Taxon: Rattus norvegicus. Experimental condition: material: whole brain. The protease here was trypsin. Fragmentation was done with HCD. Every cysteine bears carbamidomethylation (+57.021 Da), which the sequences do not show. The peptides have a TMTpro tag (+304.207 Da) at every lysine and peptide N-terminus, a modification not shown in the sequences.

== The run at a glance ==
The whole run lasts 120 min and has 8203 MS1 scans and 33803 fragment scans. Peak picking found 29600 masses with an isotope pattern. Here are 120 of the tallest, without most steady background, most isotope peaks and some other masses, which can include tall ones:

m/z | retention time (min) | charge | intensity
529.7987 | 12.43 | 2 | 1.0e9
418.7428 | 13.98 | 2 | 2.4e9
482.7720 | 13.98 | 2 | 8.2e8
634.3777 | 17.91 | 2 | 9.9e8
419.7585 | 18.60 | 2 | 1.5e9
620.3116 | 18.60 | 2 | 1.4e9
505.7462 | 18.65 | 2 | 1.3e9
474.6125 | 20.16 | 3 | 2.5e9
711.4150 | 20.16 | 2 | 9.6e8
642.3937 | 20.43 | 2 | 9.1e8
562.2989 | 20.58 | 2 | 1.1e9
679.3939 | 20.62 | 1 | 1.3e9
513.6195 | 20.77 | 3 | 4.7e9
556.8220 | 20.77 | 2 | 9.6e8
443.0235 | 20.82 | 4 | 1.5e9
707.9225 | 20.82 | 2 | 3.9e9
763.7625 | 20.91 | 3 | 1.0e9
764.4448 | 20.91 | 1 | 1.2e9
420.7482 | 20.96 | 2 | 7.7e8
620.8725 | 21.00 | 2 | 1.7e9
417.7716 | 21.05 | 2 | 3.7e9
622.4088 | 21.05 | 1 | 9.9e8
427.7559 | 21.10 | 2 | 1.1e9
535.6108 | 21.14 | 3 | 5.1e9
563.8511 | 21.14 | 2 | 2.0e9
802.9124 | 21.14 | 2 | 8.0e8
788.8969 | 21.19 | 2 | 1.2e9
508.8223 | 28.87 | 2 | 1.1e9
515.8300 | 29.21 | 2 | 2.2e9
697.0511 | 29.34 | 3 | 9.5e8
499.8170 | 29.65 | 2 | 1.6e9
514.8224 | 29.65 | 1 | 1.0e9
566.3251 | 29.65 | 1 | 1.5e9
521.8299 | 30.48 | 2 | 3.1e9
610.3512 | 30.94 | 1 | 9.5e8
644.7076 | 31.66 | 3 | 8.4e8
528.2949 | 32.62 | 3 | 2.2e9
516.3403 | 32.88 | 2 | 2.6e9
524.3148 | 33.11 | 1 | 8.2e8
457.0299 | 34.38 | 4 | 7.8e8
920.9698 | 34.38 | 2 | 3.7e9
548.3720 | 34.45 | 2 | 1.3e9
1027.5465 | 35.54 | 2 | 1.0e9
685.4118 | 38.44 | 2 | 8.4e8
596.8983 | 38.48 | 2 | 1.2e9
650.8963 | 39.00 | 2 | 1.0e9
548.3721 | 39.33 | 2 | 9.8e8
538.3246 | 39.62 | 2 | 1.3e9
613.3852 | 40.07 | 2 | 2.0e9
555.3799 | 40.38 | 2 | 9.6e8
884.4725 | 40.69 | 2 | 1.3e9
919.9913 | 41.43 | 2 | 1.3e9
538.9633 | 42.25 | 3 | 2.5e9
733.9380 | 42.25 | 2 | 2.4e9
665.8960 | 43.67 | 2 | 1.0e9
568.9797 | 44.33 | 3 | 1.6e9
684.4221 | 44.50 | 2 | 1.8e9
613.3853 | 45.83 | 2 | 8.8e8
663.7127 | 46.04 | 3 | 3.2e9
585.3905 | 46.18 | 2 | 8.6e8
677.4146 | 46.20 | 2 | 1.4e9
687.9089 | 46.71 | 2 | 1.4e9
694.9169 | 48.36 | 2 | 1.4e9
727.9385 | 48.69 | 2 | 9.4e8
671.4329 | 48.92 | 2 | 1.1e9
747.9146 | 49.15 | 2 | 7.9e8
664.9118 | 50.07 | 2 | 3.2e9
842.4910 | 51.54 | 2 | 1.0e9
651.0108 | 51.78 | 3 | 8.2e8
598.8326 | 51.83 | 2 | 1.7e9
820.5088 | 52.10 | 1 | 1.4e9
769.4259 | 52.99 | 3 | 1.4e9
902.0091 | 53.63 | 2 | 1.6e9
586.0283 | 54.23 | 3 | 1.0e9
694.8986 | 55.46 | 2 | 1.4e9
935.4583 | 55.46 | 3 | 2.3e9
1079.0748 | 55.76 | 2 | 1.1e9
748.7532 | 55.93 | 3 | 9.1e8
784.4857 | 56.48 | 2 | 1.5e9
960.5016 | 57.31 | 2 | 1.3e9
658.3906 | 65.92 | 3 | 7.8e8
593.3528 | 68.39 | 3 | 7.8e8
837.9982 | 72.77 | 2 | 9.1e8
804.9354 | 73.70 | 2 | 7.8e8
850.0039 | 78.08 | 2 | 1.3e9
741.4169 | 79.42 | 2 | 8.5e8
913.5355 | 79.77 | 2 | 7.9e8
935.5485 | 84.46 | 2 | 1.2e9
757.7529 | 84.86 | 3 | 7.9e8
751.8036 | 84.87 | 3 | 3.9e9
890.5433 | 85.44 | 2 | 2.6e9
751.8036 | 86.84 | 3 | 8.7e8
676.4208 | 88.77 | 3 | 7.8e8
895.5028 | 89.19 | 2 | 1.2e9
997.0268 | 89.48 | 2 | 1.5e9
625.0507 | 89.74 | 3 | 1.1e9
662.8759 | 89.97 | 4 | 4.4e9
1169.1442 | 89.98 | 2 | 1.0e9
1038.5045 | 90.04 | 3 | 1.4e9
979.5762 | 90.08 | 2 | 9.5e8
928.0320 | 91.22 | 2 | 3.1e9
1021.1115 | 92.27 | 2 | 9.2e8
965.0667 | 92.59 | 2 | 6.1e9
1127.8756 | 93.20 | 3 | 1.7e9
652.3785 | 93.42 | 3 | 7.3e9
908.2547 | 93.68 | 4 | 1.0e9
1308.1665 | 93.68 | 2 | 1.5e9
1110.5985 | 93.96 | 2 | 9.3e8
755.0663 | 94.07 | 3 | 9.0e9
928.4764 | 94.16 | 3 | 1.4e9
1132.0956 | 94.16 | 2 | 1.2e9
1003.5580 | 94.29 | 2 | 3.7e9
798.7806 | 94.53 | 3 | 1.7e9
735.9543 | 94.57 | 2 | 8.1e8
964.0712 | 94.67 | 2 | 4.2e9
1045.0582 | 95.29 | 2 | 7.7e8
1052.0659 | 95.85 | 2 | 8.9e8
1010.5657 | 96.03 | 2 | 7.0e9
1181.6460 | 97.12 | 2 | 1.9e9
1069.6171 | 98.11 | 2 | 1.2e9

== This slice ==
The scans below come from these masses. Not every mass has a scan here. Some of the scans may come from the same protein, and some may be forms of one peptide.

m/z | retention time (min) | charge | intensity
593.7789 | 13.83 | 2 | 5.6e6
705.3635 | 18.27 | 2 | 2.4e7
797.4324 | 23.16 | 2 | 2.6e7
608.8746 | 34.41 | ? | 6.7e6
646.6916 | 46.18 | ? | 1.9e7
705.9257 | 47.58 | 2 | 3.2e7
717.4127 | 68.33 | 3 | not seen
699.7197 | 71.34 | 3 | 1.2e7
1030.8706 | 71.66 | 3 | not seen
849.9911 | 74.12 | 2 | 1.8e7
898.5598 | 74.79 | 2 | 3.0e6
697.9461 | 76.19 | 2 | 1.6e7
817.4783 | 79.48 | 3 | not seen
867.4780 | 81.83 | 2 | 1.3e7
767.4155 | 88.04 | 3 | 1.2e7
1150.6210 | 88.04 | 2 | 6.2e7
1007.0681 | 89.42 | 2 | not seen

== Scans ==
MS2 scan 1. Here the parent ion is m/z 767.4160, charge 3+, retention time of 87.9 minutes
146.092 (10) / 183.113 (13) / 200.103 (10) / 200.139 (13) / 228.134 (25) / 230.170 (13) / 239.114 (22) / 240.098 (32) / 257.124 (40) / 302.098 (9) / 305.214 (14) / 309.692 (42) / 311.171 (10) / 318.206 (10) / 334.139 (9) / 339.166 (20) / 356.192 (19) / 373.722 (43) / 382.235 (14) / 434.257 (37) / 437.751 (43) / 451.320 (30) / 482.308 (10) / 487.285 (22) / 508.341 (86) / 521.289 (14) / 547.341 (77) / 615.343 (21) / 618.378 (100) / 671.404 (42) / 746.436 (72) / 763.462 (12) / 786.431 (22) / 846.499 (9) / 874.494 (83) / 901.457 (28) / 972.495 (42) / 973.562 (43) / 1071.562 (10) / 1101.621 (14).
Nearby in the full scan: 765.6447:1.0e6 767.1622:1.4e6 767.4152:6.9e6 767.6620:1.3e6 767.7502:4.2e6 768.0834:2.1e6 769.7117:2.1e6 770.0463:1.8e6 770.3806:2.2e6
Suggested sequence: ELAQQVQQVADDYGK
Reliability: near certain, 99%
Protein: RNA helicase (Ddx17, A6HSS3)
Annotation: 451.320: y(1), 508.341: y(2), 671.404: y(3), 786.431: y(4), 901.457: y(5), 972.495: y(6), 1071.562: y(7), 434.257: b(1), 547.341: b(2), 618.378: b(3), 746.436: b(4), 874.494: b(5), 973.562: b(6), 1101.621: b(7), 846.499: a(5), 200.103: internal AQ, 200.139: internal QV-CO, 228.134: internal QV, 257.124: internal QQ, 302.098: internal ADD, 356.192: internal QQV, 305.214: intact tag

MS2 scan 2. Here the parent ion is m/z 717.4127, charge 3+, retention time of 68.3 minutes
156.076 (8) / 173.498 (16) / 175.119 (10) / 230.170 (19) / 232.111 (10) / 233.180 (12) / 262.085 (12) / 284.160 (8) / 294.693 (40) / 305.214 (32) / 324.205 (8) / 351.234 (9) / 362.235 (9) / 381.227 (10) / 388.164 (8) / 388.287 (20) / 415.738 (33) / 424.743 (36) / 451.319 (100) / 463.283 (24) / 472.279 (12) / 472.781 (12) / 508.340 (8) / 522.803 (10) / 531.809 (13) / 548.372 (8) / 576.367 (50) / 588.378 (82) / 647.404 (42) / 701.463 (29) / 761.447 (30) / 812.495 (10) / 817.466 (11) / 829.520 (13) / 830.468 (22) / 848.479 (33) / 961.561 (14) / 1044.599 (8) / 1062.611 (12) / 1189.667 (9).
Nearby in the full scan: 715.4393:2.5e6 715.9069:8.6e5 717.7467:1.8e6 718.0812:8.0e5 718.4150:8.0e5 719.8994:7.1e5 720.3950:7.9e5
Suggested sequence: GTIANSLTCVQLHK
Reliability: near certain, 99%
Protein: Disco-interacting protein 2 homolog C (Dip2c, D3ZZB0)
Annotation: 451.319: y(1), 588.378: y(2), 294.693: y(2)++, 701.463: y(3), 351.234: y(3)++, 829.520: y(4), 1189.667: y(7), 362.235: b(1), 463.283: b(2), 576.367: b(3), 647.404: b(4), 761.447: b(5), 848.479: b(6), 961.561: b(7), 1062.611: b(8), 812.495: y(4)-NH3, 830.468: b(6)-H2O, 1044.599: b(8)-H2O, 548.372: a(3), 262.085: internal TC, 388.164: internal CVQ, 305.214: intact tag

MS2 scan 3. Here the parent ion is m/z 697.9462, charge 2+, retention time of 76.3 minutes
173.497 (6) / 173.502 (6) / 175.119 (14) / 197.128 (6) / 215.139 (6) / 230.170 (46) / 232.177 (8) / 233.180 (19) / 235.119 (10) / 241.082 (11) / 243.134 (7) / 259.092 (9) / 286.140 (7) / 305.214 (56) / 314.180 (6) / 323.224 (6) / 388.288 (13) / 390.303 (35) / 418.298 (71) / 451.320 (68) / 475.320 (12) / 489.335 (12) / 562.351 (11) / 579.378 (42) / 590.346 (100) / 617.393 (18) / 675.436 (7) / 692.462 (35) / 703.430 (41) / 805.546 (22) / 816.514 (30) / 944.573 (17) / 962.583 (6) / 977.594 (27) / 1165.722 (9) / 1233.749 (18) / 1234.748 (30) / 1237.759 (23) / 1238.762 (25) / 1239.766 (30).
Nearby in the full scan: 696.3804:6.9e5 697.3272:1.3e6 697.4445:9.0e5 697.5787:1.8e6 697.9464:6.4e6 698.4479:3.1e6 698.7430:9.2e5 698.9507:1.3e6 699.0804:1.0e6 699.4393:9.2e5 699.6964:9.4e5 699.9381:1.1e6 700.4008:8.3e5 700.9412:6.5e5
Suggested sequence: LGDILQK
Reliability: likely, 65%
Lower-ranked matches: IGDILQK [long shot, 15%]; LGDLLQK [long shot, 15%]
Leucine and isoleucine cannot be told apart here.
Protein: FYVE, RhoGEF and PH domain-containing protein 3 (Fgd3, A6J6W8)
Annotation under the best match: 451.320: y(1), 579.378: y(2), 692.462: y(3), 805.546: y(4), 977.594: y(6), 418.298: b(1), 475.320: b(2), 590.346: b(3), 703.430: b(4), 816.514: b(5), 944.573: b(6), 675.436: y(3)-NH3, 390.303: a(1), 562.351: a(3), 286.140: internal GDI, 305.214: intact tag

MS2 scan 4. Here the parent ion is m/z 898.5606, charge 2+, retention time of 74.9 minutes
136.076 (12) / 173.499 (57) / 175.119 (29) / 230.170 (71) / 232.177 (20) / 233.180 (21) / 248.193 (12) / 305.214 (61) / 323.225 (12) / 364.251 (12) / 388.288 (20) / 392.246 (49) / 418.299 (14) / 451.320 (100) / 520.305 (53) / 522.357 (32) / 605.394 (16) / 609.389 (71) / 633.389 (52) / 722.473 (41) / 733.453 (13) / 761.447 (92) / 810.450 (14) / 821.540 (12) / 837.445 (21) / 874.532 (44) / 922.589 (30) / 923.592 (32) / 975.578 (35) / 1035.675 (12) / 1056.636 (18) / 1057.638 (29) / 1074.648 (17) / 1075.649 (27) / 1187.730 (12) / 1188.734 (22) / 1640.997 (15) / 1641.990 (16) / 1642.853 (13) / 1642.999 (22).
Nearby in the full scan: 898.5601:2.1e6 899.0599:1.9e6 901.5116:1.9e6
Suggested sequence: SQLQITVISAK
Reliability: near certain, 99%
Protein: E3 ubiquitin-protein ligase (Itch, A0A0G2K9T1)
Annotation: 451.320: y(1), 522.357: y(2), 609.389: y(3), 722.473: y(4), 821.540: y(5), 922.589: y(6), 1035.675: y(7), 392.246: b(1), 520.305: b(2), 633.389: b(3), 761.447: b(4), 874.532: b(5), 975.578: b(6), 1074.648: b(7), 1187.730: b(8), 1056.636: b(7)-H2O, 364.251: a(1), 605.394: a(3), 733.453: a(4), 305.214: intact tag, 923.592: y(6) M+1

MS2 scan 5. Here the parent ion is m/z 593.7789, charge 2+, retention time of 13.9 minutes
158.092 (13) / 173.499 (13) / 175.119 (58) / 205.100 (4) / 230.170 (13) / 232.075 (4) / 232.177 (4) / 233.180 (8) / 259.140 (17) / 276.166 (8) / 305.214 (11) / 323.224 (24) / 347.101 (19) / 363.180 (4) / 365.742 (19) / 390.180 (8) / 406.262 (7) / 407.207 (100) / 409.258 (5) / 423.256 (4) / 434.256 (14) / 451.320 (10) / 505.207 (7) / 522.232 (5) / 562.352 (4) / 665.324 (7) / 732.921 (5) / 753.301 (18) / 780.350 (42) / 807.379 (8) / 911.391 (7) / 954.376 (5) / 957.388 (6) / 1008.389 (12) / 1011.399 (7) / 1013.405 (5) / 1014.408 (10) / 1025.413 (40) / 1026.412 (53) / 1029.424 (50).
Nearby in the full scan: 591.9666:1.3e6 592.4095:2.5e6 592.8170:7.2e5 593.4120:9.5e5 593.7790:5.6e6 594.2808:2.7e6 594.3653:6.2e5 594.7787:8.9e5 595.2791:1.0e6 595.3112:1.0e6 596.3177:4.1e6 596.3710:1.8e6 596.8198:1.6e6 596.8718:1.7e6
Suggested sequence: ECADMTR
Reliability: near certain, 99%
Protein: Transcription elongation factor A like 3 (Tceal6, M0RBL8)
Annotation: 175.119: y(1), 276.166: y(2), 407.207: y(3), 522.232: y(4), 753.301: y(6), 434.256: b(1), 665.324: b(3), 780.350: b(4), 911.391: b(5), 158.092: y(1)-NH3, 259.140: y(2)-NH3, 390.180: y(3)-NH3, 505.207: y(4)-NH3, 406.262: a(1), 232.075: internal CA, 347.101: internal CAD, 305.214: intact tag

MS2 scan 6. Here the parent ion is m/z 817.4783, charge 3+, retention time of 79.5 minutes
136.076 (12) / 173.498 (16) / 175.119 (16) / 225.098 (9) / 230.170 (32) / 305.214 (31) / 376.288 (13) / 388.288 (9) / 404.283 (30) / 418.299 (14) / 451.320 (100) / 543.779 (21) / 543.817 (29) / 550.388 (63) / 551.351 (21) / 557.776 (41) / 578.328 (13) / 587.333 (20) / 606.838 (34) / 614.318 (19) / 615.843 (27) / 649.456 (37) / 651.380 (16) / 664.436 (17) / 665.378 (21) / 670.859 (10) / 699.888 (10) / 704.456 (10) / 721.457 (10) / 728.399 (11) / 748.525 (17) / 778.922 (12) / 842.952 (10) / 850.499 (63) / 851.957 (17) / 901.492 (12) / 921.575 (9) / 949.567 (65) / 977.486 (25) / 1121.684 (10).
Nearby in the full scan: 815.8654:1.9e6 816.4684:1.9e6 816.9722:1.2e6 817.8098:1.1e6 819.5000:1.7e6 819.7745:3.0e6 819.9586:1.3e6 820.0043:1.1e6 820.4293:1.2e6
Suggested sequence: VFLGEVHSGVSGTQVVVK
Reliability: near certain, 99%
Protein: Apoptosis-associated tyrosine kinase (Aatk, A0ABK0M0C0)
Annotation: 451.320: y(1), 550.388: y(2), 649.456: y(3), 748.525: y(4), 1121.684: y(8), 404.283: b(1), 551.351: b(2), 664.436: b(3), 721.457: b(4), 850.499: b(5), 949.567: b(6), 543.817: b(7)++, 587.333: b(8)++, 615.843: b(9)++, 665.378: b(10)++, 851.957: b(14)++, 901.492: b(15)++, 578.328: b(8)-H2O++, 606.838: b(9)-H2O++, 699.888: b(11)-H2O++, 728.399: b(12)-H2O++, 778.922: b(13)-H2O++, 842.952: b(14)-H2O++, 376.288: a(1), 921.575: a(6), 225.098: internal HS, 305.214: intact tag

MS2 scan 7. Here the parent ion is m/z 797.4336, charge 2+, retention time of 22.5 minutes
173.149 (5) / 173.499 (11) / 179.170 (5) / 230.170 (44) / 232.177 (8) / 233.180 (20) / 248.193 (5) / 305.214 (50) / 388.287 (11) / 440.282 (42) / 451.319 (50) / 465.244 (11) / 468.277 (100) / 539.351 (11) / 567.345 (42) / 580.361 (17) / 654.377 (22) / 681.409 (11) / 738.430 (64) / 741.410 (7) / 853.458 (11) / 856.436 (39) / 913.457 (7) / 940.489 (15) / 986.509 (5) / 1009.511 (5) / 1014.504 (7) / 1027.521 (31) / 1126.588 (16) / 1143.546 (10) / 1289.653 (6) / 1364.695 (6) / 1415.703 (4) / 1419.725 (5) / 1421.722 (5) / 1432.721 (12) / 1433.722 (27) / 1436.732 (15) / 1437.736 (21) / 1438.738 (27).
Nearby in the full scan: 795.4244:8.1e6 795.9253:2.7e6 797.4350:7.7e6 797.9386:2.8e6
Suggested sequence: YVSSDGTEK
Reliability: near certain, 99%
Protein: Ankyrin 2 (Ank2, F1M5N3)
Annotation: 451.319: y(1), 580.361: y(2), 681.409: y(3), 738.430: y(4), 853.458: y(5), 940.489: y(6), 1027.521: y(7), 1126.588: y(8), 468.277: b(1), 567.345: b(2), 654.377: b(3), 741.410: b(4), 856.436: b(5), 913.457: b(6), 1014.504: b(7), 1143.546: b(8), 1009.511: y(7)-H2O, 440.282: a(1), 539.351: a(2), 986.509: a(7), 305.214: intact tag

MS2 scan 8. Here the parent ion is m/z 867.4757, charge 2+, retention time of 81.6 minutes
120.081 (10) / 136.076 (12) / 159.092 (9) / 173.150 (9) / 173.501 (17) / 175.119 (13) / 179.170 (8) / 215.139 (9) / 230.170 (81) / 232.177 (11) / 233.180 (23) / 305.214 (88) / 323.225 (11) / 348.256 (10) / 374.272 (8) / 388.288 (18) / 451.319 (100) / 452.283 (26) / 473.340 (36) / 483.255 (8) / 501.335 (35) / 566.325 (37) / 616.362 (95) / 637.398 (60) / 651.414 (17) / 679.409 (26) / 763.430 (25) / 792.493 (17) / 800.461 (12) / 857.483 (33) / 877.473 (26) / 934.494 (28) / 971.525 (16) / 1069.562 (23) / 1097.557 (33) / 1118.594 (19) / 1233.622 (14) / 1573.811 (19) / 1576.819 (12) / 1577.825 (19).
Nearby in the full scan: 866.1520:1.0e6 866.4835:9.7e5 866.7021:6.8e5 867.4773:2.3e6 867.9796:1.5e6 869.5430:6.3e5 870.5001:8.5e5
Suggested sequence: PVDFNGYWK
Reliability: near certain, 99%
Protein: Retinol-binding protein 1 (Rbp1, P02696)
Annotation: 451.319: y(1), 637.398: y(2), 800.461: y(3), 857.483: y(4), 971.525: y(5), 1118.594: y(6), 1233.622: y(7), 501.335: b(2), 616.362: b(3), 763.430: b(4), 877.473: b(5), 934.494: b(6), 1097.557: b(7), 374.272: a(1), 473.340: a(2), 1069.562: a(7), 120.081: immonium F, 136.076: immonium Y, 159.092: immonium W, 305.214: intact tag

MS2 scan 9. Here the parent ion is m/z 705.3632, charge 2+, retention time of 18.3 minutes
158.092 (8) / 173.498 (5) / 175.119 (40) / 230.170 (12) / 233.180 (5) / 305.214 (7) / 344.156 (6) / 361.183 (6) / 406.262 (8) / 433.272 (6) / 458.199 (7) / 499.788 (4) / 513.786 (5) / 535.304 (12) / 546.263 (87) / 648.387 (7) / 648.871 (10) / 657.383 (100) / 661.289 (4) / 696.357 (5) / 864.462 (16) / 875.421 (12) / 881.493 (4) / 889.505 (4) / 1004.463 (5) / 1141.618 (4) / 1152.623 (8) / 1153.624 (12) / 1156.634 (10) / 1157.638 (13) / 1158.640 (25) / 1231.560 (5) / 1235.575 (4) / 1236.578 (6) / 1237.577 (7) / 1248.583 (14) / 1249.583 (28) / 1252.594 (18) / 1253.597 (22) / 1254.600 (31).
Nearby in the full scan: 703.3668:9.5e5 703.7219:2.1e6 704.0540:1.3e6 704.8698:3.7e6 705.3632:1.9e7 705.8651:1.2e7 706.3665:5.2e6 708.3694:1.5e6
Suggested sequence: TELTDANGER
Reliability: near certain, 99%
Protein: Disco-interacting protein 2 homolog C (Dip2c, D3ZZB0)
Annotation: 175.119: y(1), 361.183: y(3), 546.263: y(5), 661.289: y(6), 875.421: y(8), 1004.463: y(9), 406.262: b(1), 535.304: b(2), 648.387: b(3), 864.462: b(5), 158.092: y(1)-NH3, 344.156: y(3)-NH3, 458.199: y(4)-NH3, 696.357: p-H2O++, 305.214: intact tag

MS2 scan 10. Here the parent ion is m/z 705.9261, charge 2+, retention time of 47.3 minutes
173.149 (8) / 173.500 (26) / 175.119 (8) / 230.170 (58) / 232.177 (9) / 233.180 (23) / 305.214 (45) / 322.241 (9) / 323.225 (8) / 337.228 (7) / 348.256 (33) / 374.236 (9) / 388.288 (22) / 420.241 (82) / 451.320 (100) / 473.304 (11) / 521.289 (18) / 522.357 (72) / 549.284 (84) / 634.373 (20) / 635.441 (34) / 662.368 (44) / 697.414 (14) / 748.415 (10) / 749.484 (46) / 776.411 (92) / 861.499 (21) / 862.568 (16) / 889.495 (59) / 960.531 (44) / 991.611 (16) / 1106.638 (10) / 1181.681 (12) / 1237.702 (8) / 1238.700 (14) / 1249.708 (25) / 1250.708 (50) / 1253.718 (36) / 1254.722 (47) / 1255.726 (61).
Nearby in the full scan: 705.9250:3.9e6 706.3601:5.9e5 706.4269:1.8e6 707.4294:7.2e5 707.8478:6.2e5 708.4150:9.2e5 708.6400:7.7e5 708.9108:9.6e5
Suggested sequence: DEINLAK
Reliability: near certain, 99%
Protein: Stromal interaction molecule 1 (Stim1, P84903)
Annotation: 451.320: y(1), 522.357: y(2), 635.441: y(3), 749.484: y(4), 862.568: y(5), 991.611: y(6), 420.241: b(1), 549.284: b(2), 662.368: b(3), 776.411: b(4), 889.495: b(5), 960.531: b(6), 521.289: a(2), 634.373: a(3), 748.415: a(4), 861.499: a(5), 697.414: p-NH3++, 305.214: intact tag

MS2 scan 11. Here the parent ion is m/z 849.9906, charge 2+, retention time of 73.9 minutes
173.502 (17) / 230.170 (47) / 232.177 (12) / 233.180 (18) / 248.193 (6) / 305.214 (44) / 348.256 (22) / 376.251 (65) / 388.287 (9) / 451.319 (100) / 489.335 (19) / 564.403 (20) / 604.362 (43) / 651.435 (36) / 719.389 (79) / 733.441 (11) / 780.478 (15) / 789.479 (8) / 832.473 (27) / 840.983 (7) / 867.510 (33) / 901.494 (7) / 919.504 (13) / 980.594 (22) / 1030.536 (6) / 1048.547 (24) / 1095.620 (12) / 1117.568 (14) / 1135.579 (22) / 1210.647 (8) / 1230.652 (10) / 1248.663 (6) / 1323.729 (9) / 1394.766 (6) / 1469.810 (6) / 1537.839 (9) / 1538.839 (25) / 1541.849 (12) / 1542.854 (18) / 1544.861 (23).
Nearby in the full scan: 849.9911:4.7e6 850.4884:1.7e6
Suggested sequence: ALDDISESIK
Reliability: near certain, 99%
Protein: Oligoribonuclease, mitochondrial (Rexo2, Q5U1X1)
Annotation: 451.319: y(1), 564.403: y(2), 651.435: y(3), 780.478: y(4), 867.510: y(5), 980.594: y(6), 1095.620: y(7), 1210.647: y(8), 1323.729: y(9), 376.251: b(1), 489.335: b(2), 604.362: b(3), 719.389: b(4), 832.473: b(5), 919.504: b(6), 1048.547: b(7), 1135.579: b(8), 1248.663: b(9), 901.494: b(6)-H2O, 1030.536: b(7)-H2O, 1117.568: b(8)-H2O, 1230.652: b(9)-H2O, 348.256: a(1), 840.983: p-H2O++, 305.214: intact tag

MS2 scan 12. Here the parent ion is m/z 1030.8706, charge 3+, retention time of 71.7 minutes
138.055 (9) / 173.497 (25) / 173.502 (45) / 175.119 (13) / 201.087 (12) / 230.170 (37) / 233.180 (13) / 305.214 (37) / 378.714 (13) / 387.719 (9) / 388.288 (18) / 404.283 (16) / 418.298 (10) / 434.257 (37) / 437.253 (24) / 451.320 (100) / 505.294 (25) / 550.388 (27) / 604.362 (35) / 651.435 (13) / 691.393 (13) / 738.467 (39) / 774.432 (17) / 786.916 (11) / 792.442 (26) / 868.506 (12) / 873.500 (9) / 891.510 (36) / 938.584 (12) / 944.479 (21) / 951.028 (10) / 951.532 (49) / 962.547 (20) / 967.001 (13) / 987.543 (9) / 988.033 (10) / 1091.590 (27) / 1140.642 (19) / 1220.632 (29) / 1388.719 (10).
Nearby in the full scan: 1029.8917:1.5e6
Suggested sequence: EAVSTVAEEPATM[Oxidation]QWSDSLSTVK
Reliability: very likely, 90%
Protein: Ankyrin 2 (Ank2, F1M5N3)
Annotation: 451.320: y(1), 550.388: y(2), 651.435: y(3), 738.467: y(4), 938.584: y(6), 1140.642: y(8), 434.257: b(1), 505.294: b(2), 604.362: b(3), 691.393: b(4), 792.442: b(5), 891.510: b(6), 962.547: b(7), 1091.590: b(8), 1220.632: b(9), 1388.719: b(11), 774.432: b(5)-H2O, 873.500: b(6)-H2O, 201.087: internal AE, 305.214: intact tag

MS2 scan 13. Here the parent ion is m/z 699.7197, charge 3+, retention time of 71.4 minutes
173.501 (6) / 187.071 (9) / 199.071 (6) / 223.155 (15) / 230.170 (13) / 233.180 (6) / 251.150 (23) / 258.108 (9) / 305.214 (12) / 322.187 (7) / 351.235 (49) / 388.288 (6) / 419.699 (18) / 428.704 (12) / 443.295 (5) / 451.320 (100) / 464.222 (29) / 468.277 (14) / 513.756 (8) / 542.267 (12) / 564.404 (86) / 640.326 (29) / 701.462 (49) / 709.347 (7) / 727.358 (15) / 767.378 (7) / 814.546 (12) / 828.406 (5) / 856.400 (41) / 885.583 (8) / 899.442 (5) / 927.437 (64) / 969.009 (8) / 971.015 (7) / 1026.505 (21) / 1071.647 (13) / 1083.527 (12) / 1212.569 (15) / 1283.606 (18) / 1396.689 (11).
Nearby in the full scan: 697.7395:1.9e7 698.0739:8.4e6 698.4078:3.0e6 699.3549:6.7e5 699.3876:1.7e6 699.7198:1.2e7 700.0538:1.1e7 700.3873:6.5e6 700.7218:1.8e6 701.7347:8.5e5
Suggested sequence: YGDSEAVGEALHLK
Reliability: near certain, 99%
Protein: Splicing factor, arginine/serine-rich 14 (Predicted) (Sugp2, A6KA71)
Annotation: 451.320: y(1), 564.404: y(2), 701.462: y(3), 351.235: y(3)++, 814.546: y(4), 885.583: y(5), 443.295: y(5)++, 1071.647: y(7), 468.277: b(1), 640.326: b(3), 727.358: b(4), 856.400: b(5), 927.437: b(6), 1026.505: b(7), 1083.527: b(8), 1212.569: b(9), 1283.606: b(10), 1396.689: b(11), 767.378: b(12)++, 709.347: b(4)-H2O, 828.406: a(5), 899.442: a(6), 187.071: internal GE, 223.155: internal LH-CO, 251.150: internal LH, 258.108: internal GEA, 322.187: internal ALH, 305.214: intact tag

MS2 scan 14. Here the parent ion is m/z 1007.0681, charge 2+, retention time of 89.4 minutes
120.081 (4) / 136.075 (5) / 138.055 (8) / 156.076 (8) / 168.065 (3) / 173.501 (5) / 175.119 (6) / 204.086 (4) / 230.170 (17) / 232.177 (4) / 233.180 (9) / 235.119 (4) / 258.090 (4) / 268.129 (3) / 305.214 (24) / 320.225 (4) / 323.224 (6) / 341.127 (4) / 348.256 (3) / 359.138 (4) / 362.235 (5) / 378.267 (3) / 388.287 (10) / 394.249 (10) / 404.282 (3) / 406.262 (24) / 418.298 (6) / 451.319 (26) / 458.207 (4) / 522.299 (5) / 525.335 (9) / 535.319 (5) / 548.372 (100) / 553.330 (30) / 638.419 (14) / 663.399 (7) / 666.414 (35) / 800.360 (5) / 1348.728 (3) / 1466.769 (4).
Suggested sequence: TFLPCTVNLDPK
Reliability: near certain, 99%
Protein: Kinase D-interacting substrate of 220 kDa (Kidins220, Q9EQG6)
Annotation: 451.319: y(1), 548.372: y(2), 663.399: y(3), 406.262: b(1), 553.330: b(2), 666.414: b(3), 535.319: b(2)-H2O, 378.267: a(1), 525.335: a(2), 638.419: a(3), 258.090: internal PC, 341.127: internal PCT-H2O, 359.138: internal PCT, 458.207: internal PCTV, 120.081: immonium F, 305.214: intact tag

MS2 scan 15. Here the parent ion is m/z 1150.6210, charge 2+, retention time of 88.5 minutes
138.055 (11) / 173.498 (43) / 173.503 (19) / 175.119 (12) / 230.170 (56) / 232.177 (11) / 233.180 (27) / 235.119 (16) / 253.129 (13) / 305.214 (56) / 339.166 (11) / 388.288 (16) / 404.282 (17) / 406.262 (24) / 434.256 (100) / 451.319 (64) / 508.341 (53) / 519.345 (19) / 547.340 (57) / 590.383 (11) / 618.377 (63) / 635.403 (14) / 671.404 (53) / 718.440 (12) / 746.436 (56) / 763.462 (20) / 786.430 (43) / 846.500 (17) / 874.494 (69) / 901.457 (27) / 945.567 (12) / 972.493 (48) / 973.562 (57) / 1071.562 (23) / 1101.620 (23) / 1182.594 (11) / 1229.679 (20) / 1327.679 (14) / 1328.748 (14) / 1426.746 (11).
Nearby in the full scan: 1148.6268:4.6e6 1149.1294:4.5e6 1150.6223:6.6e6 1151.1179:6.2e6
Same neutral mass as scan 1, in a different charge state. Shared peaks include scan 1's b(7), y(1), y(2), y(3), y(4), y(5), y(6) and y(7).
Suggested sequence: ELAQQVQQVADDYGK
Reliability: near certain, 99%
Protein: RNA helicase (Ddx17, A6HSS3)
Annotation: 451.319: y(1), 508.341: y(2), 671.404: y(3), 786.430: y(4), 901.457: y(5), 972.493: y(6), 1071.562: y(7), 1327.679: y(9), 1426.746: y(10), 434.256: b(1), 547.340: b(2), 618.377: b(3), 746.436: b(4), 874.494: b(5), 973.562: b(6), 1101.620: b(7), 1229.679: b(8), 1328.748: b(9), 1182.594: y(8)-NH3, 406.262: a(1), 519.345: a(2), 590.383: a(3), 718.440: a(4), 846.500: a(5), 945.567: a(6), 305.214: intact tag

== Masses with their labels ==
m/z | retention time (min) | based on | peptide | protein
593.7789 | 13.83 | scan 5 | ECADMTR | Tceal6
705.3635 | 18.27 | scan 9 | TELTDANGER | Dip2c
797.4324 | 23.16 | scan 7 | YVSSDGTEK | Ank2
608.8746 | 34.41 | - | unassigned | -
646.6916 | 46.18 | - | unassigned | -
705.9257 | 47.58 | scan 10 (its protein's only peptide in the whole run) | DEINLAK | Stim1 (rests on one peptide)
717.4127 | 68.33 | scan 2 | GTIANSLTCVQLHK | Dip2c
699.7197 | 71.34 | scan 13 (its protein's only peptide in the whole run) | YGDSEAVGEALHLK | Sugp2 (rests on one peptide)
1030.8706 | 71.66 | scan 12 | EAVSTVAEEPATM[Oxidation]QWSDSLSTVK | Ank2
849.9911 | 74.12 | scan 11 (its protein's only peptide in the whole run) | ALDDISESIK | Rexo2 (rests on one peptide)
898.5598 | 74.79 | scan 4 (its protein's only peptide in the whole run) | SQLQITVISAK | Itch (rests on one peptide)
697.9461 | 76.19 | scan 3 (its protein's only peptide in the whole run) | LGDILQK (I or L uncertain) | Fgd3 (rests on one peptide)
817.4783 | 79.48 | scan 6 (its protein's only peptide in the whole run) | VFLGEVHSGVSGTQVVVK | Aatk (rests on one peptide)
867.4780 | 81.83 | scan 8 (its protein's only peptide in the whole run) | PVDFNGYWK | Rbp1 (rests on one peptide)
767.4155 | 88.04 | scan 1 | ELAQQVQQVADDYGK | Ddx17
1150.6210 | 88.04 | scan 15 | ELAQQVQQVADDYGK | Ddx17
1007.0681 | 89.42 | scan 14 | TFLPCTVNLDPK | Kidins220

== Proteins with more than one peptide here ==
- Scans 2 and 9: 2 peptides of Disco-interacting protein 2 homolog C (Dip2c, D3ZZB0). These scans cover residues 1056-1069 and 1484-1493 of its 1616 residues.
- Scans 7 and 12: 2 peptides of Ankyrin 2 (Ank2, F1M5N3). These scans cover residues 3175-3197 and 3850-3858 of its 4017 residues.